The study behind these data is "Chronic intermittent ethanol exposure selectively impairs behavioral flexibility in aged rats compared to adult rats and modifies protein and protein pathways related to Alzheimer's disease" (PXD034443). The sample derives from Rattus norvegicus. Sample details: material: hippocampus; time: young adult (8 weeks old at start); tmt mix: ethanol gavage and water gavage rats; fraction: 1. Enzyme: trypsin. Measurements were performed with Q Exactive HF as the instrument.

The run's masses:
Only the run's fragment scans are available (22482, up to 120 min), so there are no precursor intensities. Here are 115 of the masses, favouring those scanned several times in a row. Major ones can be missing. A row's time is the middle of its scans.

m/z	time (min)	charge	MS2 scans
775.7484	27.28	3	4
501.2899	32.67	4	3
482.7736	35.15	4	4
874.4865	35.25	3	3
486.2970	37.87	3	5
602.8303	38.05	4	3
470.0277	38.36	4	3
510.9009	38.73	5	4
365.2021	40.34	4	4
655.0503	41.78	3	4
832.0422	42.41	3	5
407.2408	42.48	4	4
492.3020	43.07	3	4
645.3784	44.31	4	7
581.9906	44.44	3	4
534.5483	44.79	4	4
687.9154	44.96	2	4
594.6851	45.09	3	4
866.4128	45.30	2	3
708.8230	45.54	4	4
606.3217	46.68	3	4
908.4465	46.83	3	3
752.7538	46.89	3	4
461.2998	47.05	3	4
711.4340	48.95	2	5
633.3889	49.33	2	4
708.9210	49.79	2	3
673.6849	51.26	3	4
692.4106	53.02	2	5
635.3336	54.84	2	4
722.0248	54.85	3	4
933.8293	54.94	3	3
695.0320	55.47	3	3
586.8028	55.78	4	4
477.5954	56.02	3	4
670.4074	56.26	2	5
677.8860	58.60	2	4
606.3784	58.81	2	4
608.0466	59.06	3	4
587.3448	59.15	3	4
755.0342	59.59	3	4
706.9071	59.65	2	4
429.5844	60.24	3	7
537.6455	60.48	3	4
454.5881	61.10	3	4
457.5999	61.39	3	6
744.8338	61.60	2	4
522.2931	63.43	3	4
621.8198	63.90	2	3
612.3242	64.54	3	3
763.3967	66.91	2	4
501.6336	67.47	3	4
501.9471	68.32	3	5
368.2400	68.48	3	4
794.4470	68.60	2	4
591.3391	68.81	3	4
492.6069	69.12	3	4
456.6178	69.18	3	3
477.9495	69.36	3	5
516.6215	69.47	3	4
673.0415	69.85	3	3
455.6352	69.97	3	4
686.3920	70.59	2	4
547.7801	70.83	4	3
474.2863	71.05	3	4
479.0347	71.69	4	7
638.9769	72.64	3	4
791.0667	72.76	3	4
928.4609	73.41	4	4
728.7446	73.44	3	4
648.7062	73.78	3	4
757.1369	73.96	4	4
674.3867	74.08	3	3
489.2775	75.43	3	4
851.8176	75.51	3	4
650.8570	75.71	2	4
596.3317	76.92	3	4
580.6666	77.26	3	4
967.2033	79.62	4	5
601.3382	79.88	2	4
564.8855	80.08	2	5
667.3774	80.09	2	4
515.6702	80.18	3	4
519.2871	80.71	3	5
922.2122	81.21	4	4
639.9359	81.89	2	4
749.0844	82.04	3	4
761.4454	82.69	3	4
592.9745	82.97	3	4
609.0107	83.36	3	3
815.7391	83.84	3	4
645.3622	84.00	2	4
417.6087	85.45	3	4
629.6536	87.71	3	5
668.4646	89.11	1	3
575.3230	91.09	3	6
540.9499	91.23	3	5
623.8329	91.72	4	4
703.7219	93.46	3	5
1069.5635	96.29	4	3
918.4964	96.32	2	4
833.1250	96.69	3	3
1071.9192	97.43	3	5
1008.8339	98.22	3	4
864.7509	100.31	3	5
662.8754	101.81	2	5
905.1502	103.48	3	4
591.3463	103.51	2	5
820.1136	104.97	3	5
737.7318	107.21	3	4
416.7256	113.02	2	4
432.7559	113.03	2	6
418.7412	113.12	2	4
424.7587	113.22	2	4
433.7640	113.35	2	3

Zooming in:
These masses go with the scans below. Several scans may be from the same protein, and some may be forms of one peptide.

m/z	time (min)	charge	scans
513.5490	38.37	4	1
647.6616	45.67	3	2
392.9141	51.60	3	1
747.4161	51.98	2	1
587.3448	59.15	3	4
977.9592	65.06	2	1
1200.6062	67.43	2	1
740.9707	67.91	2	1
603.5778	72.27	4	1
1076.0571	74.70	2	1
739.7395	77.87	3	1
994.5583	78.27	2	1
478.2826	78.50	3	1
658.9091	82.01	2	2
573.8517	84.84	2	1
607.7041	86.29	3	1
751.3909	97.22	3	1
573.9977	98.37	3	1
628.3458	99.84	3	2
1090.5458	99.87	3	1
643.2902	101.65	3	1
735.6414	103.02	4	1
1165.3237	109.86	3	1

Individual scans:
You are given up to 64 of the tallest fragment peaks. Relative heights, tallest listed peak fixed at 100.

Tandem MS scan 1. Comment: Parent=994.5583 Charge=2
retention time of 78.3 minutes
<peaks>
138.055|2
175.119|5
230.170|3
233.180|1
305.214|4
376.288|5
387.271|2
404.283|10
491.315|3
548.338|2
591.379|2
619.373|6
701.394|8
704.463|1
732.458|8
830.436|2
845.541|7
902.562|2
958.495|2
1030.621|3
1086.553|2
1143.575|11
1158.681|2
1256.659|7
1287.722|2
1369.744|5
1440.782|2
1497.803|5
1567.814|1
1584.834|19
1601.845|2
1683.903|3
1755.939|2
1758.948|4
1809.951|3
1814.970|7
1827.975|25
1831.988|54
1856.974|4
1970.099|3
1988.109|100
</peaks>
ID: [TMTpro]-VSGALLGQQEGQEVLR - secure
Protein: SKI3 subunit of superkiller complex (Skic3, D3ZL50)
Fragment matches: precursor = 1988.109, y15 = 1584.834, y10 = 1143.575, b1 = 404.283, b5 = 732.458, y6 = 701.394, y11 = 1256.659, b6 = 845.541, b4 = 619.373, y14 = 1497.803, a1 = 376.288, y12 = 1369.744, y1 = 175.119, cleaved tag = 305.214, b2 = 491.315, b8 = 1030.621, y8 = 958.495, y13 = 1440.782, b10 = 1287.722, b7 = 902.562, b9 = 1158.681, y7 = 830.436, b3 = 548.338, y3 = 387.271, y9 = 1086.553, b13 = 1601.845, a4 = 591.379, y15-NH3 = 1567.814, a5 = 704.463

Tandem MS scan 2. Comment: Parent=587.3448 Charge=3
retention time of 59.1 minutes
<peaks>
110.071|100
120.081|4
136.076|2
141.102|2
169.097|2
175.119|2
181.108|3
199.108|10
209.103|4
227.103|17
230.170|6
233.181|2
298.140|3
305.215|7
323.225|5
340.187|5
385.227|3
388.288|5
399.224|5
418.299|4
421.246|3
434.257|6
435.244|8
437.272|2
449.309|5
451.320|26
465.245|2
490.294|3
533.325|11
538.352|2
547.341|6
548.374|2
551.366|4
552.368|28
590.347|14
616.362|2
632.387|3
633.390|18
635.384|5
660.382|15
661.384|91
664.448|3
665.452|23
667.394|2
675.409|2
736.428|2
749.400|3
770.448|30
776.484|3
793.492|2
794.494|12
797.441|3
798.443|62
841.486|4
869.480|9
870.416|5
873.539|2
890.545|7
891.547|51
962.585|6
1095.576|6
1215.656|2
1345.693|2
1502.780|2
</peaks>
ID: [TMTpro]-LDGAHAPELTK[TMTpro] - secure
Protein: Glutaredoxin-3 (Glrx3, Q9JLZ1)
Fragment matches: immonium H = 110.071, b4 = 661.384, b5 = 798.443, y5 = 891.547, a5 = 770.448, y2 = 552.368, y1 = 451.320, y3 = 665.452, a4 = 633.390, int PE = 227.103, b3 = 590.347, y4 = 794.494, b2 = 533.325, int PE-CO = 199.108, b6 = 869.480, b6++ = 435.244, cleaved tag = 305.215, y6 = 962.585, b8 = 1095.576, int PEL = 340.187, int AH = 209.103, b1 = 418.299, a6 = 841.486, y4-H2O = 776.484, int APE = 298.140, int AH-CO = 181.108, y5-H2O = 873.539, y5-H2O++ = 437.272, int AP = 169.097, int AP-CO = 141.102

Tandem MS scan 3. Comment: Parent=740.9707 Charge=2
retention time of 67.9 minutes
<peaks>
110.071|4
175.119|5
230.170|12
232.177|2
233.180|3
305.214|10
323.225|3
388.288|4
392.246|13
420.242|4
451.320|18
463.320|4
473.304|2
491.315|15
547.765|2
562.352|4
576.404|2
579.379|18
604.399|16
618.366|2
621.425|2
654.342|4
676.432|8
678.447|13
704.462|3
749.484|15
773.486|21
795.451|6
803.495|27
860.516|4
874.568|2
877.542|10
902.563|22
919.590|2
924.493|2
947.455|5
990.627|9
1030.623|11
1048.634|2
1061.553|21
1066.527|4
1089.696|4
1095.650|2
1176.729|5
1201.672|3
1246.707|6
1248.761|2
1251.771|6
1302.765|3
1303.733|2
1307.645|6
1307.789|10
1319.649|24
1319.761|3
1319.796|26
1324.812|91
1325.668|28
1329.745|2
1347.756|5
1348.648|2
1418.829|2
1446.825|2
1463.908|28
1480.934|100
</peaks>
ID: [TMTpro]-SVIQAVQK[TMTpro] - uncertain; alternatively [TMTpro]-SVLQAVQK[TMTpro] - outside chance
The I/L forms fit the peaks equally well.
Protein: Reticulon-3 (Rtn3, Q6RJR6) (or a close relative)
Fragment matches for the leading candidate: precursor = 1480.934, b5 = 803.495, b6 = 902.563, y1 = 451.320, y2 = 579.379, b3 = 604.399, y4 = 749.484, b2 = 491.315, b1 = 392.246, y3 = 678.447, b7 = 1030.623, y5 = 877.542, cleaved tag = 305.214, y6 = 990.627, y7 = 1089.696, a2 = 463.320, y2-NH3 = 562.352, y5-NH3 = 860.516, b2-H2O = 473.304, a3 = 576.404, a6 = 874.568

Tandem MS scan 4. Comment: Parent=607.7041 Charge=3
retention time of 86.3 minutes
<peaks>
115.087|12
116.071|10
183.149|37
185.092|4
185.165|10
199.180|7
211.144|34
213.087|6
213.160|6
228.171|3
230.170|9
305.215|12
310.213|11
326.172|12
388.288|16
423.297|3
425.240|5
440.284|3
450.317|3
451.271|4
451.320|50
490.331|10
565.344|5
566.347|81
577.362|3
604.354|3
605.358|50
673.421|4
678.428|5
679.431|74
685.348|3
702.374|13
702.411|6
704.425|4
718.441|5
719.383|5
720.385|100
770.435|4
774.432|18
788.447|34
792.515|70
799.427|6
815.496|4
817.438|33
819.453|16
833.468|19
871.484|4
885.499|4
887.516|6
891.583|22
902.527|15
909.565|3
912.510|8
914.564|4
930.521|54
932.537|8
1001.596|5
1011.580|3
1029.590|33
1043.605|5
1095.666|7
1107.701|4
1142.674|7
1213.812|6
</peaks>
ID: DGK[TMTpro]DPLVLLDK[TMTpro] - secure
Protein: Reticulon-3 (Rtn3, Q6RJR6)
Fragment matches: b4 = 720.385, y2 = 566.347, y3 = 679.431, y4 = 792.515, b6 = 930.521, b3 = 605.358, y1 = 451.320, int PL-CO = 183.149, int PL = 211.144, b5 = 817.438, b7 = 1029.590, y5 = 891.583, a6 = 902.527, b4-H2O = 702.374, cleaved tag = 305.215, int DPL = 326.172, int PLV = 310.213, int GK[TMTpro] = 490.331, int LV-CO = 185.165, b6-H2O = 912.510, b8 = 1142.674, int LV = 213.160, int GK[TMTpro]DP = 702.411, int DP = 213.087, b5-H2O = 799.427, int DPLV = 425.240, a7 = 1001.596, int DP-CO = 185.092, int PLVL = 423.297, a3 = 577.362, b7-H2O = 1011.580

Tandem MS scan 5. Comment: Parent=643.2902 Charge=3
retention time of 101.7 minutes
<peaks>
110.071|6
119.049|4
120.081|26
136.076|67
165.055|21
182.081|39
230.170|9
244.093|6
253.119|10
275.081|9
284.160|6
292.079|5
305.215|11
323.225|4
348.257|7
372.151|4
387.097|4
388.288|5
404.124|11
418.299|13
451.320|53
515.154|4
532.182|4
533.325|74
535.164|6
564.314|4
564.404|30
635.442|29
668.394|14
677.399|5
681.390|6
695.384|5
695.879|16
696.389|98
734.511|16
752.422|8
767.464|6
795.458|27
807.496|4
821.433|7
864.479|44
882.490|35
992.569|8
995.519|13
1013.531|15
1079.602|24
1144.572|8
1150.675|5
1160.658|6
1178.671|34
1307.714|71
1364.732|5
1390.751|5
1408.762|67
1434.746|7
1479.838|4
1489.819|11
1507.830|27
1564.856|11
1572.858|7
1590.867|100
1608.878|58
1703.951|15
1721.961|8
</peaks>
ID: [TMTpro]-LDYVSMMC[Carbamidomethyl]NEQAY - secure
Protein: NADH dehydrogenase [ubiquinone] iron-sulfur protein 2, mitochondrial (Ndufs2, Q641Y2)
Fragment matches: b3 = 696.389, b2 = 533.325, immonium Y = 136.076, b5-H2O = 864.479, y1 = 182.081, b5 = 882.490, b4 = 795.458, b6 = 1013.531, a3 = 668.394, b1 = 418.299, b6-H2O = 995.519, cleaved tag = 305.215, int C[Carbamidomethyl]NE = 404.124, y2 = 253.119, b7 = 1144.572, int MC[Carbamidomethyl]NE = 535.164, a4 = 767.464, int NEQ = 372.151, int C[Carbamidomethyl]NEQ = 532.182

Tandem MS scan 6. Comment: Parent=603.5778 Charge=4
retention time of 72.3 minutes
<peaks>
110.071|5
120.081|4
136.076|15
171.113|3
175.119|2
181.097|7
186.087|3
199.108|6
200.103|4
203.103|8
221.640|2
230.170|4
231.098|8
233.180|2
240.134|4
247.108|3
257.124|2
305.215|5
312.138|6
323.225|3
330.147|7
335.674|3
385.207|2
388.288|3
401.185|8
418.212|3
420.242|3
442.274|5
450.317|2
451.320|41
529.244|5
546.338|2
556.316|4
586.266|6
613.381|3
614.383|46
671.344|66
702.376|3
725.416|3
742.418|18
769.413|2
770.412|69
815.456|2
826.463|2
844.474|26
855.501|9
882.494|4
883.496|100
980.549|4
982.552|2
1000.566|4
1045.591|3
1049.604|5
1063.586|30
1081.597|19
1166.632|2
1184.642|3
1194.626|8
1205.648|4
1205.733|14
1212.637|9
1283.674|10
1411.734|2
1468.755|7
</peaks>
ID: [TMTpro]-HNDVIPTMAQGVTEYK[TMTpro] - secure
Protein: [Pyruvate dehydrogenase (acetyl-transferring)] kinase isozyme 1, mitochondrial (Pdk1, Q63065)
Fragment matches: b5 = 883.496, b4 = 770.412, b3 = 671.344, y2 = 614.383, y1 = 451.320, b7-H2O = 1063.586, y4 = 844.474, b7 = 1081.597, a4 = 742.418, immonium Y = 136.076, b9 = 1283.674, a5 = 855.501, b8 = 1212.637, b8-H2O = 1194.626, int TE = 231.098, int TE-CO = 203.103, int PTMA = 401.185, b11 = 1468.755, int PTM = 330.147, int PT-H2O = 181.097, int PTM-H2O = 312.138, int PTMAQG = 586.266, int PT = 199.108, int PTMAQ = 529.244, cleaved tag = 305.215, immonium H = 110.071, b1 = 442.274, b2 = 556.316, int AQ = 200.103, y6 = 1000.566, b6 = 980.549, int PT-CO = 171.113, y3-H2O = 725.416, a8 = 1184.642, int QG = 186.087, int AQG = 257.124, b10 = 1411.734, y4-H2O = 826.463, b1++ = 221.640, y6-H2O = 982.552

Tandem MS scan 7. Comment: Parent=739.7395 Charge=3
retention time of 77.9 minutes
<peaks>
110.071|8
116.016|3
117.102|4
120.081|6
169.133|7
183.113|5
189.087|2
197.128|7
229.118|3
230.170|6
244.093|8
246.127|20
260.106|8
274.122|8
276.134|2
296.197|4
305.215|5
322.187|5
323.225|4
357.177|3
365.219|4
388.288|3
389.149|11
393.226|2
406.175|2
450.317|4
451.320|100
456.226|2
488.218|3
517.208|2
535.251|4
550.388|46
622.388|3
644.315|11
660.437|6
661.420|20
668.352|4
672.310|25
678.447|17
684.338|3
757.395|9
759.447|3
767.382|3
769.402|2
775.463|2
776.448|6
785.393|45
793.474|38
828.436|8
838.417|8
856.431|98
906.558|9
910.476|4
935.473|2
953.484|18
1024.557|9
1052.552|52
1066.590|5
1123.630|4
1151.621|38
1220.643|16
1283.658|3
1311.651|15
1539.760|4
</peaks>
ID: STFQAHLAPVVC[Carbamidomethyl]IDQVK[TMTpro] - secure
Protein: Protein IMPACT (Impact, Q5GFD9)
Fragment matches: y1 = 451.320, b8 = 856.431, b10 = 1052.552, y2 = 550.388, b7 = 785.393, b11 = 1151.621, y4 = 793.474, b6 = 672.310, int C[Carbamidomethyl]I-CO = 246.127, y3-NH3 = 661.420, b9 = 953.484, y3 = 678.447, b12 = 1311.651, a6 = 644.315, int C[Carbamidomethyl]ID = 389.149, a7 = 757.395, y5 = 906.558, a10 = 1024.557, int VC[Carbamidomethyl] = 260.106, immonium H = 110.071, b8-H2O = 838.417, int DQ = 244.093, a8 = 828.436, int C[Carbamidomethyl]I = 274.122, int PV-CO = 169.133, int PV = 197.128, immonium F = 120.081, y4-NH3 = 776.448, y3-H2O = 660.437, y6 = 1066.590, cleaved tag = 305.215, int AHL = 322.187, b5 = 535.251, a11 = 1123.630, int PVV = 296.197, b14 = 1539.760, b7-H2O = 767.382, int PVVC[Carbamidomethyl]ID = 684.338, int IDQ = 357.177, a12 = 1283.658, int ID = 229.118, int VC[Carbamidomethyl]ID = 488.218, int C[Carbamidomethyl]IDQ = 517.208, int PVVC[Carbamidomethyl] = 456.226, int AHLA = 393.226, b2 = 189.087, int FQ = 276.134, y4-H2O = 775.463, b9-H2O = 935.473

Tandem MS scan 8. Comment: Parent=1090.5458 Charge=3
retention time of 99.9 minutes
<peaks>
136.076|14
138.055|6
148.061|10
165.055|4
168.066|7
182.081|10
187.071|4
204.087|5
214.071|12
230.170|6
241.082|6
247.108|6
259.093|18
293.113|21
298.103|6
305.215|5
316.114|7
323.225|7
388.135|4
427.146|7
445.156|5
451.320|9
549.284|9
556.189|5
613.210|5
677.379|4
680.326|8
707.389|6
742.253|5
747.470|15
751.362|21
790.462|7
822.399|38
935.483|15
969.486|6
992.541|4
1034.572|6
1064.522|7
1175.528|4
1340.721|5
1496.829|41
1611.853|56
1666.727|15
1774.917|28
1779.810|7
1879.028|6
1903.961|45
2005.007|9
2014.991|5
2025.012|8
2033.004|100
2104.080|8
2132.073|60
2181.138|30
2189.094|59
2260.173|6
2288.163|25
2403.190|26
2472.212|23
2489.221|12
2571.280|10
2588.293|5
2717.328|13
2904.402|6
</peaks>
ID: [TMTpro]-C[Carbamidomethyl]VNDMHNFTNEILTWDLDPQAK[TMTpro] - uncertain
Protein: Reticulon-3 (Rtn3, Q6RJR6), if the peptide is right
Fragment matches: y4 = 747.470, b11 = 1666.727, y1 = 451.320, b12 = 1779.810, cleaved tag = 305.215, b7 = 1175.528

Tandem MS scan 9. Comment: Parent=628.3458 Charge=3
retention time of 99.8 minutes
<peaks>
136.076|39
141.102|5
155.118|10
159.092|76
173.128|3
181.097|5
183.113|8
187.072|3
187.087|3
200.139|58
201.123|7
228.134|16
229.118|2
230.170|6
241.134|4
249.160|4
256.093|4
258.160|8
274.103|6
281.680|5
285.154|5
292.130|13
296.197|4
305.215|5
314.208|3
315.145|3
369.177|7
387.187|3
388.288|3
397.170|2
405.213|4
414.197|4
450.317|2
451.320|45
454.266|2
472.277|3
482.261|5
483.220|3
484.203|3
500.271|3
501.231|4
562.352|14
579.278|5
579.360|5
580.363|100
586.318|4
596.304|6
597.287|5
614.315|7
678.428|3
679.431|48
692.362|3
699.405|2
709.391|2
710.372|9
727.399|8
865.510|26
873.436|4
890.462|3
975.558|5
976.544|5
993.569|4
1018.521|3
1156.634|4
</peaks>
ID: NIGESILYQWVEK[TMTpro] - secure
Protein: Protein IMPACT (Impact, Q5GFD9)
Fragment matches: y2 = 580.363, immonium W = 159.092, a2 = 200.139, y3 = 679.431, y1 = 451.320, immonium Y = 136.076, y4 = 865.510, b2 = 228.134, y2-H2O = 562.352, int YQ = 292.130, b7-NH3 = 710.372, b7 = 727.399, int SI-H2O = 183.113, b6 = 614.315, int SI = 201.123, b6-H2O = 596.304, int GES = 274.103, y5-H2O = 975.558, y5-NH3 = 976.544, b3 = 285.154, b6-NH3 = 597.287, cleaved tag = 305.215, y2-H2O++ = 281.680, b4 = 414.197, int LYQ = 405.213, b8-NH3 = 873.436, y5 = 993.569, b5 = 501.231, y6 = 1156.634, int GES-H2O = 256.093, a6 = 586.318, int SIL-H2O = 296.197, b5-H2O = 483.220, int GE = 187.072, b9 = 1018.521, int IGES = 387.187, b8 = 890.462, int SIL = 314.208, b5-NH3 = 484.203, int QW = 315.145, int SI-CO = 173.128, b4-NH3 = 397.170, b7-H2O = 709.391, int VE = 229.118, a7 = 699.405

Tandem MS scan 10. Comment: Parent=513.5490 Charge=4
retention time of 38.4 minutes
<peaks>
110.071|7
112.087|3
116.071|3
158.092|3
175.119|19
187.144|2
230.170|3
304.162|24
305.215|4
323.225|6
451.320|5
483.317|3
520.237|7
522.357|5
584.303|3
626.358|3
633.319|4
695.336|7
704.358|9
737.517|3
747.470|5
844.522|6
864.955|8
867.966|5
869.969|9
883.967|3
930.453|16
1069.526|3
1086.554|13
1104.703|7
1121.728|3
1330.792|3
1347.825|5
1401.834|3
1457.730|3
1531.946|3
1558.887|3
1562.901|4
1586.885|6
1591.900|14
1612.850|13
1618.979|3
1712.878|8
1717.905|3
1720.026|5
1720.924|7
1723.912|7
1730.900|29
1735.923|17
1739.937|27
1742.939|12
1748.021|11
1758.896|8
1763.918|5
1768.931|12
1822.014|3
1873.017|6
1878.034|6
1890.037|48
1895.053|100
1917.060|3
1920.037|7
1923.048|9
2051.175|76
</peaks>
ID: [TMTpro]-K[TMTpro]IDRPEAISEER - secure
Protein: Small COPII coat GTPase SAR1B (Sar1b, Q5HZY2)
Fragment matches: precursor = 2051.175, y2 = 304.162, y1 = 175.119, y8 = 930.453, y9 = 1086.554, b10 = 1748.021, y6 = 704.358, b4-NH3 = 1104.703, y4 = 520.237, b6 = 1347.825, a10 = 1720.026, cleaved tag = 305.215, y5 = 633.319, b9 = 1618.979, y1-NH3 = 158.092, b11+++ = 626.358, b6-NH3 = 1330.792, b3++ = 483.317, b1 = 737.517, b8 = 1531.946, immonium R-NH3 = 112.087, b4 = 1121.728, b7-NH3 = 1401.834, y9-NH3 = 1069.526

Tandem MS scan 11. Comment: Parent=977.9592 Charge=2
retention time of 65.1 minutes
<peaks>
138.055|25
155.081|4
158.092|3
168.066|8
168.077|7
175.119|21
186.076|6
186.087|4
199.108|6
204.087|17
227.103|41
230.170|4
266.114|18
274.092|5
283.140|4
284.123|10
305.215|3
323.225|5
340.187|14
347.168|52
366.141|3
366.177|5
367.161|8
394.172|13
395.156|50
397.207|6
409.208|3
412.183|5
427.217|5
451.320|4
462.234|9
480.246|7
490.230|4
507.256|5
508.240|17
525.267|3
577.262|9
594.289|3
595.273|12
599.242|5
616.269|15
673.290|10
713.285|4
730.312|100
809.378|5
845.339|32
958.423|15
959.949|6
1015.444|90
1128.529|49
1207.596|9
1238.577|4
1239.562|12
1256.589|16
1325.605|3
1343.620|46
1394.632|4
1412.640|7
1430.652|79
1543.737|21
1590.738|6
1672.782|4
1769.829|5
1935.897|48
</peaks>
ID: QGPELSSQLGLDGGPGDGDR - secure
Protein: Enhancer of mRNA-decapping protein 4 (Edc4, Q3ZAV8)
Fragment matches: y8 = 730.312, y11 = 1015.444, y15 = 1430.652, y3 = 347.168, b4-NH3 = 395.156, y12 = 1128.529, y14 = 1343.620, int PE = 227.103, y9 = 845.339, y16 = 1543.737, y1 = 175.119, b3-NH3 = 266.114, b5-NH3 = 508.240, y13 = 1256.589, y6 = 616.269, y10 = 958.423, int PEL = 340.187, b4-H2O = 394.172, y13-NH3 = 1239.562, b6-NH3 = 595.273, int GPE = 284.123, y7 = 673.290, b12-H2O = 1207.596, b2-H2O = 168.077, y15-H2O = 1412.640, int PE-CO = 199.108, int GPEL = 397.207, b17-H2O = 1590.738, b5-H2O = 507.256, y18 = 1769.829, b4 = 412.183, int PELS = 427.217, b8-H2O = 809.378, y6-NH3 = 599.242, y17 = 1672.782, b2 = 186.087, y13-H2O = 1238.577, int GP = 155.081, b3 = 283.140, y8-NH3 = 713.285, a2 = 158.092, b5 = 525.267, b6-H2O = 594.289, y14-H2O = 1325.605

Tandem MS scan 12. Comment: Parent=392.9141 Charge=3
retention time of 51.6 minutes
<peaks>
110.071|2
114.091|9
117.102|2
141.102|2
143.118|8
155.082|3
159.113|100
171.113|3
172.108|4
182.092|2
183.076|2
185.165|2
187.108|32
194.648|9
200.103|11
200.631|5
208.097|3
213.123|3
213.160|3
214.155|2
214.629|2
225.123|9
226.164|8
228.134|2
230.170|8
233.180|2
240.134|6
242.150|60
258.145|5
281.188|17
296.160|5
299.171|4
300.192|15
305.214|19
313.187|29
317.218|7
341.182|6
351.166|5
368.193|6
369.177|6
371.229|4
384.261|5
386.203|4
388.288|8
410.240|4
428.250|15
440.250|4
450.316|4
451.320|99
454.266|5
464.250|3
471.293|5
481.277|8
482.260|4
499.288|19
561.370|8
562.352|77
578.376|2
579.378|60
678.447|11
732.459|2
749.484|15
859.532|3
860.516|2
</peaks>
ID: SVLQAVQK[TMTpro] - uncertain; alternatively SVIQAVQK[TMTpro] - uncertain
The I/L forms fit the peaks equally well.
Protein: Reticulon-3 (Rtn3, Q6RJR6) (or a close relative)
Fragment matches for the leading candidate: a2 = 159.113, y1 = 451.320, y2-NH3 = 562.352, y2 = 579.378, int LQ = 242.150, b2 = 187.108, int LQA = 313.187, cleaved tag = 305.214, b5 = 499.288, y4 = 749.484, b3 = 300.192, b4 = 428.250, y3 = 678.447, int QA = 200.103, y1++ = 226.164, y2-H2O = 561.370, int AV-CO = 143.118, b5-H2O = 481.277, a5 = 471.293, int QAV = 299.171, int QA-CO = 172.108, b4-H2O = 410.240, b5-NH3 = 482.260, int AV = 171.113, int VL = 213.160, int LQ-CO = 214.155, int VL-CO = 185.165, int VQ = 228.134, y4-NH3 = 732.459, y5-NH3 = 860.516

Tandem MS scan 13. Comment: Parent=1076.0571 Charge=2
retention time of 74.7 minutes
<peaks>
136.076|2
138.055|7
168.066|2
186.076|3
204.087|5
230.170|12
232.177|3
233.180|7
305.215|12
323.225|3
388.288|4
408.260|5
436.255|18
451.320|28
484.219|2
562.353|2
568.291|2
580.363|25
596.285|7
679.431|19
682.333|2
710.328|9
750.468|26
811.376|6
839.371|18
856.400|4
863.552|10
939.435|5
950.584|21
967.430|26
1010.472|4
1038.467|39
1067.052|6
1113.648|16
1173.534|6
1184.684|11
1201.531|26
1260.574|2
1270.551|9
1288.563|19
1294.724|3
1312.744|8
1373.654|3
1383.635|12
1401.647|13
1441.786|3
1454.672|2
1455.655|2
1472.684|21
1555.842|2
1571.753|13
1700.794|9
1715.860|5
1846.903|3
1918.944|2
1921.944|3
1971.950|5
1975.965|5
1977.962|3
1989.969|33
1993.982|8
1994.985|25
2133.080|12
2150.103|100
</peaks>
ID: [TMTpro]-MC[Carbamidomethyl]NEQAYSLAVEK[TMTpro] - secure
Protein: NADH dehydrogenase [ubiquinone] iron-sulfur protein 2, mitochondrial (Ndufs2, Q641Y2)
Fragment matches: b6 = 1038.467, y1 = 451.320, b7 = 1201.531, y4 = 750.468, b5 = 967.430, y2 = 580.363, y6 = 950.584, b10 = 1472.684, y3 = 679.431, b8 = 1288.563, b1 = 436.255, b4 = 839.371, y7 = 1113.648, b9 = 1401.647, b11 = 1571.753, cleaved tag = 305.215, b9-H2O = 1383.635, y8 = 1184.684, y5 = 863.552, b3 = 710.328, b8-H2O = 1270.551, b12 = 1700.794, y9 = 1312.744, b2 = 596.285, a4 = 811.376, precursor-H2O++ = 1067.052, a7 = 1173.534, y12 = 1715.860, a5 = 939.435, a1 = 408.260, a6 = 1010.472, y10 = 1441.786, a9 = 1373.654, y9-H2O = 1294.724, y2-H2O = 562.353, immonium Y = 136.076, a8 = 1260.574, b10-H2O = 1454.672, a2 = 568.291, y11 = 1555.842, b10-NH3 = 1455.655, a3 = 682.333

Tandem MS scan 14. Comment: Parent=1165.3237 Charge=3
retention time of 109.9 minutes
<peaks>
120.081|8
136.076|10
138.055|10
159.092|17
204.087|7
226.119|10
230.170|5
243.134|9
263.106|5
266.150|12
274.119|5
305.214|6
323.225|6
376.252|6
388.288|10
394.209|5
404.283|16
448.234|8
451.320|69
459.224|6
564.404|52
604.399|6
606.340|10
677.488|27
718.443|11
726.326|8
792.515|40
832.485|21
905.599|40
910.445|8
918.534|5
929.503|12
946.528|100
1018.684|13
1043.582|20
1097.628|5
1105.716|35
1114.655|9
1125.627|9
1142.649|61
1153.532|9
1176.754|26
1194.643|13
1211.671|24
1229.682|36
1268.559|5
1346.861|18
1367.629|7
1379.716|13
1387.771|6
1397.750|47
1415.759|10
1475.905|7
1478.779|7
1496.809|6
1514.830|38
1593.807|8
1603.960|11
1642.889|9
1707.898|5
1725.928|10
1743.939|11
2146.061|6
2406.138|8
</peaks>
ID: [TMTpro]-VSLNNNPVSWVQTFGAEGLASLLDILK[TMTpro] - secure
Protein: Protein diaphanous homolog 1 (Diaph1, F1M775)
Fragment matches: b6 = 946.528, y1 = 451.320, b8 = 1142.649, y2 = 564.404, b10-H2O = 1397.750, y4 = 792.515, y5 = 905.599, b11 = 1514.830, b9 = 1229.682, y7 = 1105.716, y3 = 677.488, y8 = 1176.754, b9-H2O = 1211.671, b5 = 832.485, b7 = 1043.582, y10 = 1346.861, immonium W = 159.092, b1 = 404.283, y6 = 1018.684, b6-NH3 = 929.503, b4 = 718.443, b13 = 1743.939, y13 = 1603.960, b13-H2O = 1725.928, b10 = 1415.759, a8 = 1114.655, b12 = 1642.889, b8-NH3 = 1125.627, immonium F = 120.081, y11 = 1475.905, b11-H2O = 1496.809, a10 = 1387.771, b3 = 604.399, cleaved tag = 305.214, a6 = 918.534, int SW = 274.119

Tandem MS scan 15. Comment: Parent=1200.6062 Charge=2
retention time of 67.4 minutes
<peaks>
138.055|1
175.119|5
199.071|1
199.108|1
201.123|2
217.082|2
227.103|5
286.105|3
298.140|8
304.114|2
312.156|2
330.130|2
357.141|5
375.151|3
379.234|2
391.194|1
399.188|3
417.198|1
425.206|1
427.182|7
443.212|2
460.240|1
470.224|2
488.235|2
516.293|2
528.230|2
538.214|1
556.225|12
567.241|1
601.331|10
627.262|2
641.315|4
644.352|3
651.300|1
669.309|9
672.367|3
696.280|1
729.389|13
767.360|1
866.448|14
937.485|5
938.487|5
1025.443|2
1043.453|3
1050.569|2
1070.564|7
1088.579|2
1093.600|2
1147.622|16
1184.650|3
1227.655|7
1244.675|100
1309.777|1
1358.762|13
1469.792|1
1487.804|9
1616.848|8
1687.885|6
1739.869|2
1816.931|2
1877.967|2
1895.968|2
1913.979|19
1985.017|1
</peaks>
ID: ISESAPEAEELPPIAHGAPITDR - secure
Protein: Protein IMPACT (Impact, Q5GFD9)
Fragment matches: y12 = 1244.675, y11 = 1147.622, y8 = 866.448, y7 = 729.389, int PEAEE = 556.225, y5 = 601.331, int PEAEEL = 669.309, int APE = 298.140, int PEAE = 427.182, y12-NH3 = 1227.655, y1 = 175.119, y9 iso1 = 938.487, int PE = 227.103, y9 = 937.485, int SES-H2O = 286.105, b4-H2O = 399.188, b10 = 1043.453, int SESA = 375.151, y6 = 672.367, b10-H2O = 1025.443, y10 = 1050.569, int SE = 217.082, int EAE = 330.130, int PPIAH = 516.293, int PPIA = 379.234, b5-H2O = 470.224, b3-H2O = 312.156, int AEEL = 443.212, b2 = 201.123, int SES = 304.114, b5 = 488.235, y3 = 391.194, int SE-H2O = 199.071, int PE-CO = 199.108, b8-H2O = 767.360, a5 = 460.240, b4 = 417.198

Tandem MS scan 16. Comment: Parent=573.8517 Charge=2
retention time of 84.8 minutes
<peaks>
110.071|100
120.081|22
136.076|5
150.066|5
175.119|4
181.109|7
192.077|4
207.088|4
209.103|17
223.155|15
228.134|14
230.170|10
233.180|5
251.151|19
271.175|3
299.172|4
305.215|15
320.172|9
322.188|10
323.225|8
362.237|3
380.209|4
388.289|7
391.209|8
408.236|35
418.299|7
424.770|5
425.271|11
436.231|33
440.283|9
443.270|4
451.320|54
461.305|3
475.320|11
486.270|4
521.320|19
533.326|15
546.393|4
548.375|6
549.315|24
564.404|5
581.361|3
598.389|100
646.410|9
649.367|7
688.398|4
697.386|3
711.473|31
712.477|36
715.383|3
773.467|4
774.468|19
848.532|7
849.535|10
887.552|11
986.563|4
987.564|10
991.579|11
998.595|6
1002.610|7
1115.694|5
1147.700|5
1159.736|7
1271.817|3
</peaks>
ID: ALNHFLK[TMTpro] - probable
Protein: SKI3 subunit of superkiller complex (Skic3, D3ZL50)
Fragment matches: immonium H = 110.071, y1 = 451.320, a4 = 408.236, b4 = 436.231, y3 = 711.473, immonium F = 120.081, cleaved tag = 305.215, y4 = 848.532, y4++ = 424.770, y2 = 564.404, b3 = 299.172, y2-H2O = 546.393, a3 = 271.175

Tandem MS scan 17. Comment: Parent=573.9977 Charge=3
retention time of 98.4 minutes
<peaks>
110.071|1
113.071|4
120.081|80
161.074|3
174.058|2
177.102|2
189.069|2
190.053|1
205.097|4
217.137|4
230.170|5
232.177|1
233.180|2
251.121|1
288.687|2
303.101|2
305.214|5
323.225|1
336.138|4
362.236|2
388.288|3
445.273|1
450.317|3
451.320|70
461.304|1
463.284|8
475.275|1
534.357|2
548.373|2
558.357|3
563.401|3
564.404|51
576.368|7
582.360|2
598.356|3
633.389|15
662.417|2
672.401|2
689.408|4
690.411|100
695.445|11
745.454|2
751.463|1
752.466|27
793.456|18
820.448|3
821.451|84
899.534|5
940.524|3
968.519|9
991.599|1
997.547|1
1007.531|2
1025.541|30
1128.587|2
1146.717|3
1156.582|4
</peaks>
ID: [TMTpro]-GTLGGMFGMLK[TMTpro] - secure
Protein: Signal recognition particle receptor subunit alpha (Srpra, Q3KRC3)
Fragment matches: b5 = 690.411, b6 = 821.451, immonium F = 120.081, y1 = 451.320, y2 = 564.404, b8 = 1025.541, y4 = 752.466, a6 = 793.456, b4 = 633.389, y3 = 695.445, b7 = 968.519, b2 = 463.284, b3 = 576.368, y5 = 899.534, cleaved tag = 305.214, int FG = 205.097, b9 = 1156.582, int GMF = 336.138, a7 = 940.524, int GM-CO = 161.074, b3-H2O = 558.357, a5 = 662.417, b1 = 362.236, a3 = 548.373, int GM = 189.069, int FG-CO = 177.102, b8-H2O = 1007.531, a9 = 1128.587, b5-H2O = 672.401, b2-H2O = 445.273, a8 = 997.547

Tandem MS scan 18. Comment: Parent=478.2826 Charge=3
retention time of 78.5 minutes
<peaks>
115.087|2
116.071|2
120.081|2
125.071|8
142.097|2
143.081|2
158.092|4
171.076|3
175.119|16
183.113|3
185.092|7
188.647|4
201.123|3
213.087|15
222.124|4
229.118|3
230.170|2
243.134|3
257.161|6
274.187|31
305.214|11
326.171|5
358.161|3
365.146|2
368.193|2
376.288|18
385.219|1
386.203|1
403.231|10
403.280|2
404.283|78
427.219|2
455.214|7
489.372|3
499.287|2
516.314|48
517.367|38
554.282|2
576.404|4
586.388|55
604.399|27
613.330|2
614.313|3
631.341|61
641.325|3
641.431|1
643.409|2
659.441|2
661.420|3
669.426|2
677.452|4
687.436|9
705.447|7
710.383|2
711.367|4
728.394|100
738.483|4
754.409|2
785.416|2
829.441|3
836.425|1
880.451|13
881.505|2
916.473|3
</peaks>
ID: [TMTpro]-VLSTPDLEVR - secure
Protein: Coatomer subunit beta (Copb1, P23514)
Fragment matches: y6 = 728.394, b1 = 404.283, y5 = 631.341, b3-H2O = 586.388, y4 = 516.314, b2 = 517.367, y2 = 274.187, b3 = 604.399, a1 = 376.288, y1 = 175.119, int PD = 213.087, cleaved tag = 305.214, y3 = 403.231, b4-H2O = 687.436, int PD-CO = 185.092, b4 = 705.447, int PDLE = 455.214, y2-NH3 = 257.161, int PDL = 326.171, y1-NH3 = 158.092, a4 = 677.452, y6-NH3 = 711.367, a3 = 576.404, int LS-H2O = 183.113, int LS = 201.123, int DLE = 358.161, a2 = 489.372, y7 = 829.441, int LE = 243.134, y8 = 916.473, int DL = 229.118, y5-NH3 = 614.313, y6-H2O = 710.383, int TPDL = 427.219, int PDLEV = 554.282, y4-NH3 = 499.287, y5-H2O = 613.330, y3-H2O = 385.219, y3-NH3 = 386.203

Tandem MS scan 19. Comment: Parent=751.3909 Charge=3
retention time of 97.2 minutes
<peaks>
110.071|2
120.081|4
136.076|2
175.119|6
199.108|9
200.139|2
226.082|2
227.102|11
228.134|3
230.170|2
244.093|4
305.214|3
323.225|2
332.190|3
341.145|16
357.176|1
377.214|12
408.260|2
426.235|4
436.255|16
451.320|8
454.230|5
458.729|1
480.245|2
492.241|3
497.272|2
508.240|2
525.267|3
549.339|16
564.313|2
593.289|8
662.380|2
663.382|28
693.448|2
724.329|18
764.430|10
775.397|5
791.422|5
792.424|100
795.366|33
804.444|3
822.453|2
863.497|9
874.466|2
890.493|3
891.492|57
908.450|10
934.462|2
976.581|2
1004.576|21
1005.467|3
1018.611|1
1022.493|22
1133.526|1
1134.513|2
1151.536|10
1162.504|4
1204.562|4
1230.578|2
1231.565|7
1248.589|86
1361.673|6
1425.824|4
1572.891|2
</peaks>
ID: [TMTpro]-MLNEVIPENLAMTDTTR - secure
Protein: Reticulon-3 (Rtn3, Q6RJR6)
Fragment matches: b4 = 792.424, y11 = 1248.589, b5 = 891.492, y7 = 795.366, b3 = 663.382, y9 = 1022.493, b6 = 1004.576, y6 = 724.329, int PEN = 341.145, b1 = 436.255, b2 = 549.339, y3 = 377.214, int PE = 227.102, y10 = 1151.536, a4 = 764.430, y8 = 908.450, int PE-CO = 199.108, a5 = 863.497, y5 = 593.289, y11-NH3 = 1231.565, y12 = 1361.673, y1 = 175.119, int IPEN = 454.230, b4-NH3 = 775.397, int NE = 244.093, y4 = 492.241, int LN = 228.134, int PENLA = 525.267, cleaved tag = 305.214, y9-NH3 = 1005.467, y11-H2O = 1230.578, int NE-H2O = 226.082, a6 = 976.581, a1 = 408.260, y10-NH3 = 1134.513, int LN-CO = 200.139, b5-NH3 = 874.466, y10-H2O = 1133.526, int LNE = 357.176

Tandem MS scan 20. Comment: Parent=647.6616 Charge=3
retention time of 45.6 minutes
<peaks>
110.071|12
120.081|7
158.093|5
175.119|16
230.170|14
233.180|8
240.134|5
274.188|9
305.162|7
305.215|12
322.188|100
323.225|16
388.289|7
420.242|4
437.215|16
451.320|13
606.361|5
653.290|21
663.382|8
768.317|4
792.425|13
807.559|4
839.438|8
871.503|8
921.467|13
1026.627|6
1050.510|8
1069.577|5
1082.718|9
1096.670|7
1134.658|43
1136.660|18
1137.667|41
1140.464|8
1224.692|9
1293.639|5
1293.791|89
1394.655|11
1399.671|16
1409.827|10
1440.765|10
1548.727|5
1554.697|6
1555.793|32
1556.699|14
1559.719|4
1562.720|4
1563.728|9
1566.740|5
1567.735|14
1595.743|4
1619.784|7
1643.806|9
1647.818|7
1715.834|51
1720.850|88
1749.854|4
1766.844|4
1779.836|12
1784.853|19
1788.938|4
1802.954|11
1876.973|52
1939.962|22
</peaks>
ID: [TMTpro]-K[TMTpro]TGMM[Oxidation]DTDDFR - probable
Protein: Actinin, alpha 1 (Actn1, Q6T487)
Fragment matches: y2 = 322.188, b9-CH4SO = 1555.793, y5 = 653.290, y3 = 437.215, y1 = 175.119, cleaved tag = 305.215, b8-CH4SO = 1440.765, b6-CH4SO = 1224.692, y10-CH4SO = 1140.464, immonium F = 120.081, y2-NH3 = 305.162, b9 = 1619.784, b4 = 1026.627, y1-NH3 = 158.093, y6 = 768.317, b10 = 1766.844

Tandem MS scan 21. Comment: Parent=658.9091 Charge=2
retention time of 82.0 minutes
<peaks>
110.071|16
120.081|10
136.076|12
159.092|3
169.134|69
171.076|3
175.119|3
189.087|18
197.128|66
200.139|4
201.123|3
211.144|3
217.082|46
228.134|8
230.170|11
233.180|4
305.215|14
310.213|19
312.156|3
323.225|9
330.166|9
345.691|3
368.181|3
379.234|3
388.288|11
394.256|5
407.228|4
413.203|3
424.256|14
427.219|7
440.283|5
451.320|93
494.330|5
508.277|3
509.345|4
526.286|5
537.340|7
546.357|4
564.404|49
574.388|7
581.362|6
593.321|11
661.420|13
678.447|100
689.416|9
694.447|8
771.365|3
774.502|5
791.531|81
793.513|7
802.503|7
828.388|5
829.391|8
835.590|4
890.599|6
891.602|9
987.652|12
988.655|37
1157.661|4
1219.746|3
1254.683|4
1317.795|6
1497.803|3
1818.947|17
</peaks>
ID: SEIPVINLK[TMTpro] - secure
Protein: Reticulon-3 (Rtn3, Q6RJR6)
Fragment matches: y3 = 678.447, y1 = 451.320, y4 = 791.531, int PV-CO = 169.134, int PV = 197.128, y2 = 564.404, b2 = 217.082, int IPV = 310.213, a2 = 189.087, cleaved tag = 305.215, int PVIN = 424.256, y3-NH3 = 661.420, y6 = 987.652, b3 = 330.166, int IN = 228.134, int PVINL = 537.340, b4 = 427.219, y5 = 890.599, y4-NH3 = 774.502, y6++ = 494.330, b5 = 526.286, int IN-CO = 200.139, b3-H2O = 312.156, int IP = 211.144, b5-H2O = 508.277

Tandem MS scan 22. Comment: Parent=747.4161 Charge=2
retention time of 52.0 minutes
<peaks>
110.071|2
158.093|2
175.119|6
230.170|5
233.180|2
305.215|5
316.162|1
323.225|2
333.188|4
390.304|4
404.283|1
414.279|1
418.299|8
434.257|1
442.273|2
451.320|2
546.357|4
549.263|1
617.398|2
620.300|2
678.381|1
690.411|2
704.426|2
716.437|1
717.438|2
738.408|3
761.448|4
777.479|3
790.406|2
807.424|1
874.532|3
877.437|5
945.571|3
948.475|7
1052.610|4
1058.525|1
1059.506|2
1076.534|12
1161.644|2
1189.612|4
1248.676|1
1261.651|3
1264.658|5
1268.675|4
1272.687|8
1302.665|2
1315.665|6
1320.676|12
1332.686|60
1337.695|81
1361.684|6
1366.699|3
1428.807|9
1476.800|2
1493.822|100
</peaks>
ID: [TMTpro]-LQASGLASESAR - secure
Protein: Adenomatous polyposis coli protein (Apc, P70478)
Fragment matches: precursor = 1493.822, y11 = 1076.534, b1 = 418.299, y10 = 948.475, y1 = 175.119, cleaved tag = 305.215, y9 = 877.437, b5 = 761.448, y3 = 333.188, b2 = 546.357, a1 = 390.304, b6 = 874.532, b7 = 945.571, precursor-H2O++ = 738.408, y8 = 790.406, y11-NH3 = 1059.506, b3 = 617.398, b4 = 704.426, b9 = 1161.644, y6 = 620.300, y1-NH3 = 158.093, y11-H2O = 1058.525, y5 = 549.263, y3-NH3 = 316.162, b10 = 1248.676

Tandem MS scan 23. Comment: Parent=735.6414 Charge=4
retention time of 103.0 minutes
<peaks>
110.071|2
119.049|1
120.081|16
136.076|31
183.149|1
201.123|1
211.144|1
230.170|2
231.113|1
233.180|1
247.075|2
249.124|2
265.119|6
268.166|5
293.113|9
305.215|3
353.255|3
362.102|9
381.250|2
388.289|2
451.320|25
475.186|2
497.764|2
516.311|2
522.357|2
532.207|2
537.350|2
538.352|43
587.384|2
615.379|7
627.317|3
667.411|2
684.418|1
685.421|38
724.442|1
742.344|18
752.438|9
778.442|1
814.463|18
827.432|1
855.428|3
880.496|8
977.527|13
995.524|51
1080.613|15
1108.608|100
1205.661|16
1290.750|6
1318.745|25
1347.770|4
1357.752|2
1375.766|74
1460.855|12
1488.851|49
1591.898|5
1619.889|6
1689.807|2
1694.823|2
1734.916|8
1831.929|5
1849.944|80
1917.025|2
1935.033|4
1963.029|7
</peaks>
ID: [TMTpro]-PGGVHQDLPLGLMDDIYEFSK[TMTpro] - secure
Protein: NADH dehydrogenase [ubiquinone] iron-sulfur protein 2, mitochondrial (Ndufs2, Q641Y2)
Fragment matches: b8 = 1108.608, b15 = 1849.944, b11 = 1375.766, b7 = 995.524, b12 = 1488.851, y2 = 538.352, y3 = 685.421, immonium Y = 136.076, y1 = 451.320, b10 = 1318.745, y4 = 814.463, b9 = 1205.661, immonium F = 120.081, a8 = 1080.613, y5 = 977.527, a12 = 1460.855, b5 = 752.438, int MDD = 362.102, int YE = 293.113, b14 = 1734.916, b6 = 880.496, b16 = 1963.029, b4 = 615.379, a10 = 1290.750, int YE-CO = 265.119, b13 = 1619.889, a13 = 1591.898, int PLG = 268.166, a16 = 1935.033, a11 = 1347.770, int PLGLMD = 627.317, cleaved tag = 305.215, int LPLG = 381.250, immonium H = 110.071, int MD = 247.075, a4 = 587.384, y3-H2O = 667.411, int LMDD = 475.186, b3 = 516.311, b11-H2O = 1357.752, int LP-CO = 183.149, a5 = 724.442, int LP = 211.144

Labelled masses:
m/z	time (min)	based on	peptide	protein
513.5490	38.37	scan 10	[TMTpro]-K[TMTpro]IDRPEAISEER	Sar1b
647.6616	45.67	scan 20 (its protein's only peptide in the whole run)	[TMTpro]-K[TMTpro]TGMM[Oxidation]DTDDFR	Actn1 (rests on one peptide)
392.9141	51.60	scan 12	SVLQAVQK[TMTpro] (I or L uncertain)	Rtn3 (or a close relative)
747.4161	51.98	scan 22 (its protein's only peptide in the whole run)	[TMTpro]-LQASGLASESAR	Apc (rests on one peptide)
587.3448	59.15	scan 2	[TMTpro]-LDGAHAPELTK[TMTpro]	Glrx3
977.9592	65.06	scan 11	QGPELSSQLGLDGGPGDGDR	Edc4
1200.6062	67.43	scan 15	ISESAPEAEELPPIAHGAPITDR	Impact
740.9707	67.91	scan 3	[TMTpro]-SVIQAVQK[TMTpro] (I or L uncertain)	Rtn3 (or a close relative)
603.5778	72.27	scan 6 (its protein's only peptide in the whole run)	[TMTpro]-HNDVIPTMAQGVTEYK[TMTpro]	Pdk1 (rests on one peptide)
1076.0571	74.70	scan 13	[TMTpro]-MC[Carbamidomethyl]NEQAYSLAVEK[TMTpro]	Ndufs2
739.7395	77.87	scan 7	STFQAHLAPVVC[Carbamidomethyl]IDQVK[TMTpro]	Impact
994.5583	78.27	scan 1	[TMTpro]-VSGALLGQQEGQEVLR	Skic3
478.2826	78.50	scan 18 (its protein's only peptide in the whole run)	[TMTpro]-VLSTPDLEVR	Copb1 (rests on one peptide)
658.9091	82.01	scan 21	SEIPVINLK[TMTpro]	Rtn3
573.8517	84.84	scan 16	ALNHFLK[TMTpro]	Skic3
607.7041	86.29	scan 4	DGK[TMTpro]DPLVLLDK[TMTpro]	Rtn3
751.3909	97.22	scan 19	[TMTpro]-MLNEVIPENLAMTDTTR	Rtn3
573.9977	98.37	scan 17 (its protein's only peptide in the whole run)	[TMTpro]-GTLGGMFGMLK[TMTpro]	Srpra (rests on one peptide)
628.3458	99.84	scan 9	NIGESILYQWVEK[TMTpro]	Impact
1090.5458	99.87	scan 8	[TMTpro]-C[Carbamidomethyl]VNDMHNFTNEILTWDLDPQAK[TMTpro] (uncertain)	Rtn3, if the peptide is right
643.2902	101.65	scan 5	[TMTpro]-LDYVSMMC[Carbamidomethyl]NEQAY	Ndufs2
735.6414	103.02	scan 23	[TMTpro]-PGGVHQDLPLGLMDDIYEFSK[TMTpro]	Ndufs2
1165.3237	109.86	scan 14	[TMTpro]-VSLNNNPVSWVQTFGAEGLASLLDILK[TMTpro]	Diaph1

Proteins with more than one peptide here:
- Scans 1 and 16: 2 peptides of SKI3 subunit of superkiller complex (Skic3, D3ZL50). These scans cover residues 478-484 and 739-754 of its 1563 residues.
- Scans 3, 4, 12, 19 and 21: 5 peptides of Reticulon-3 (Rtn3, Q6RJR6). These scans cover residues 96-106, 337-345, 520-536 and 806-813 of its 940 residues. 2 of the peptides could also come from a close relative. Scan 8 may belong here too.
- Scans 5, 13 and 23: 3 peptides of NADH dehydrogenase [ubiquinone] iron-sulfur protein 2, mitochondrial (Ndufs2, Q641Y2). These scans cover residues 139-157 and 229-249 of its 463 residues.
- Scans 7, 9 and 15: 3 peptides of Protein IMPACT (Impact, Q5GFD9). These scans cover residues 96-108, 158-180 and 182-198 of its 317 residues.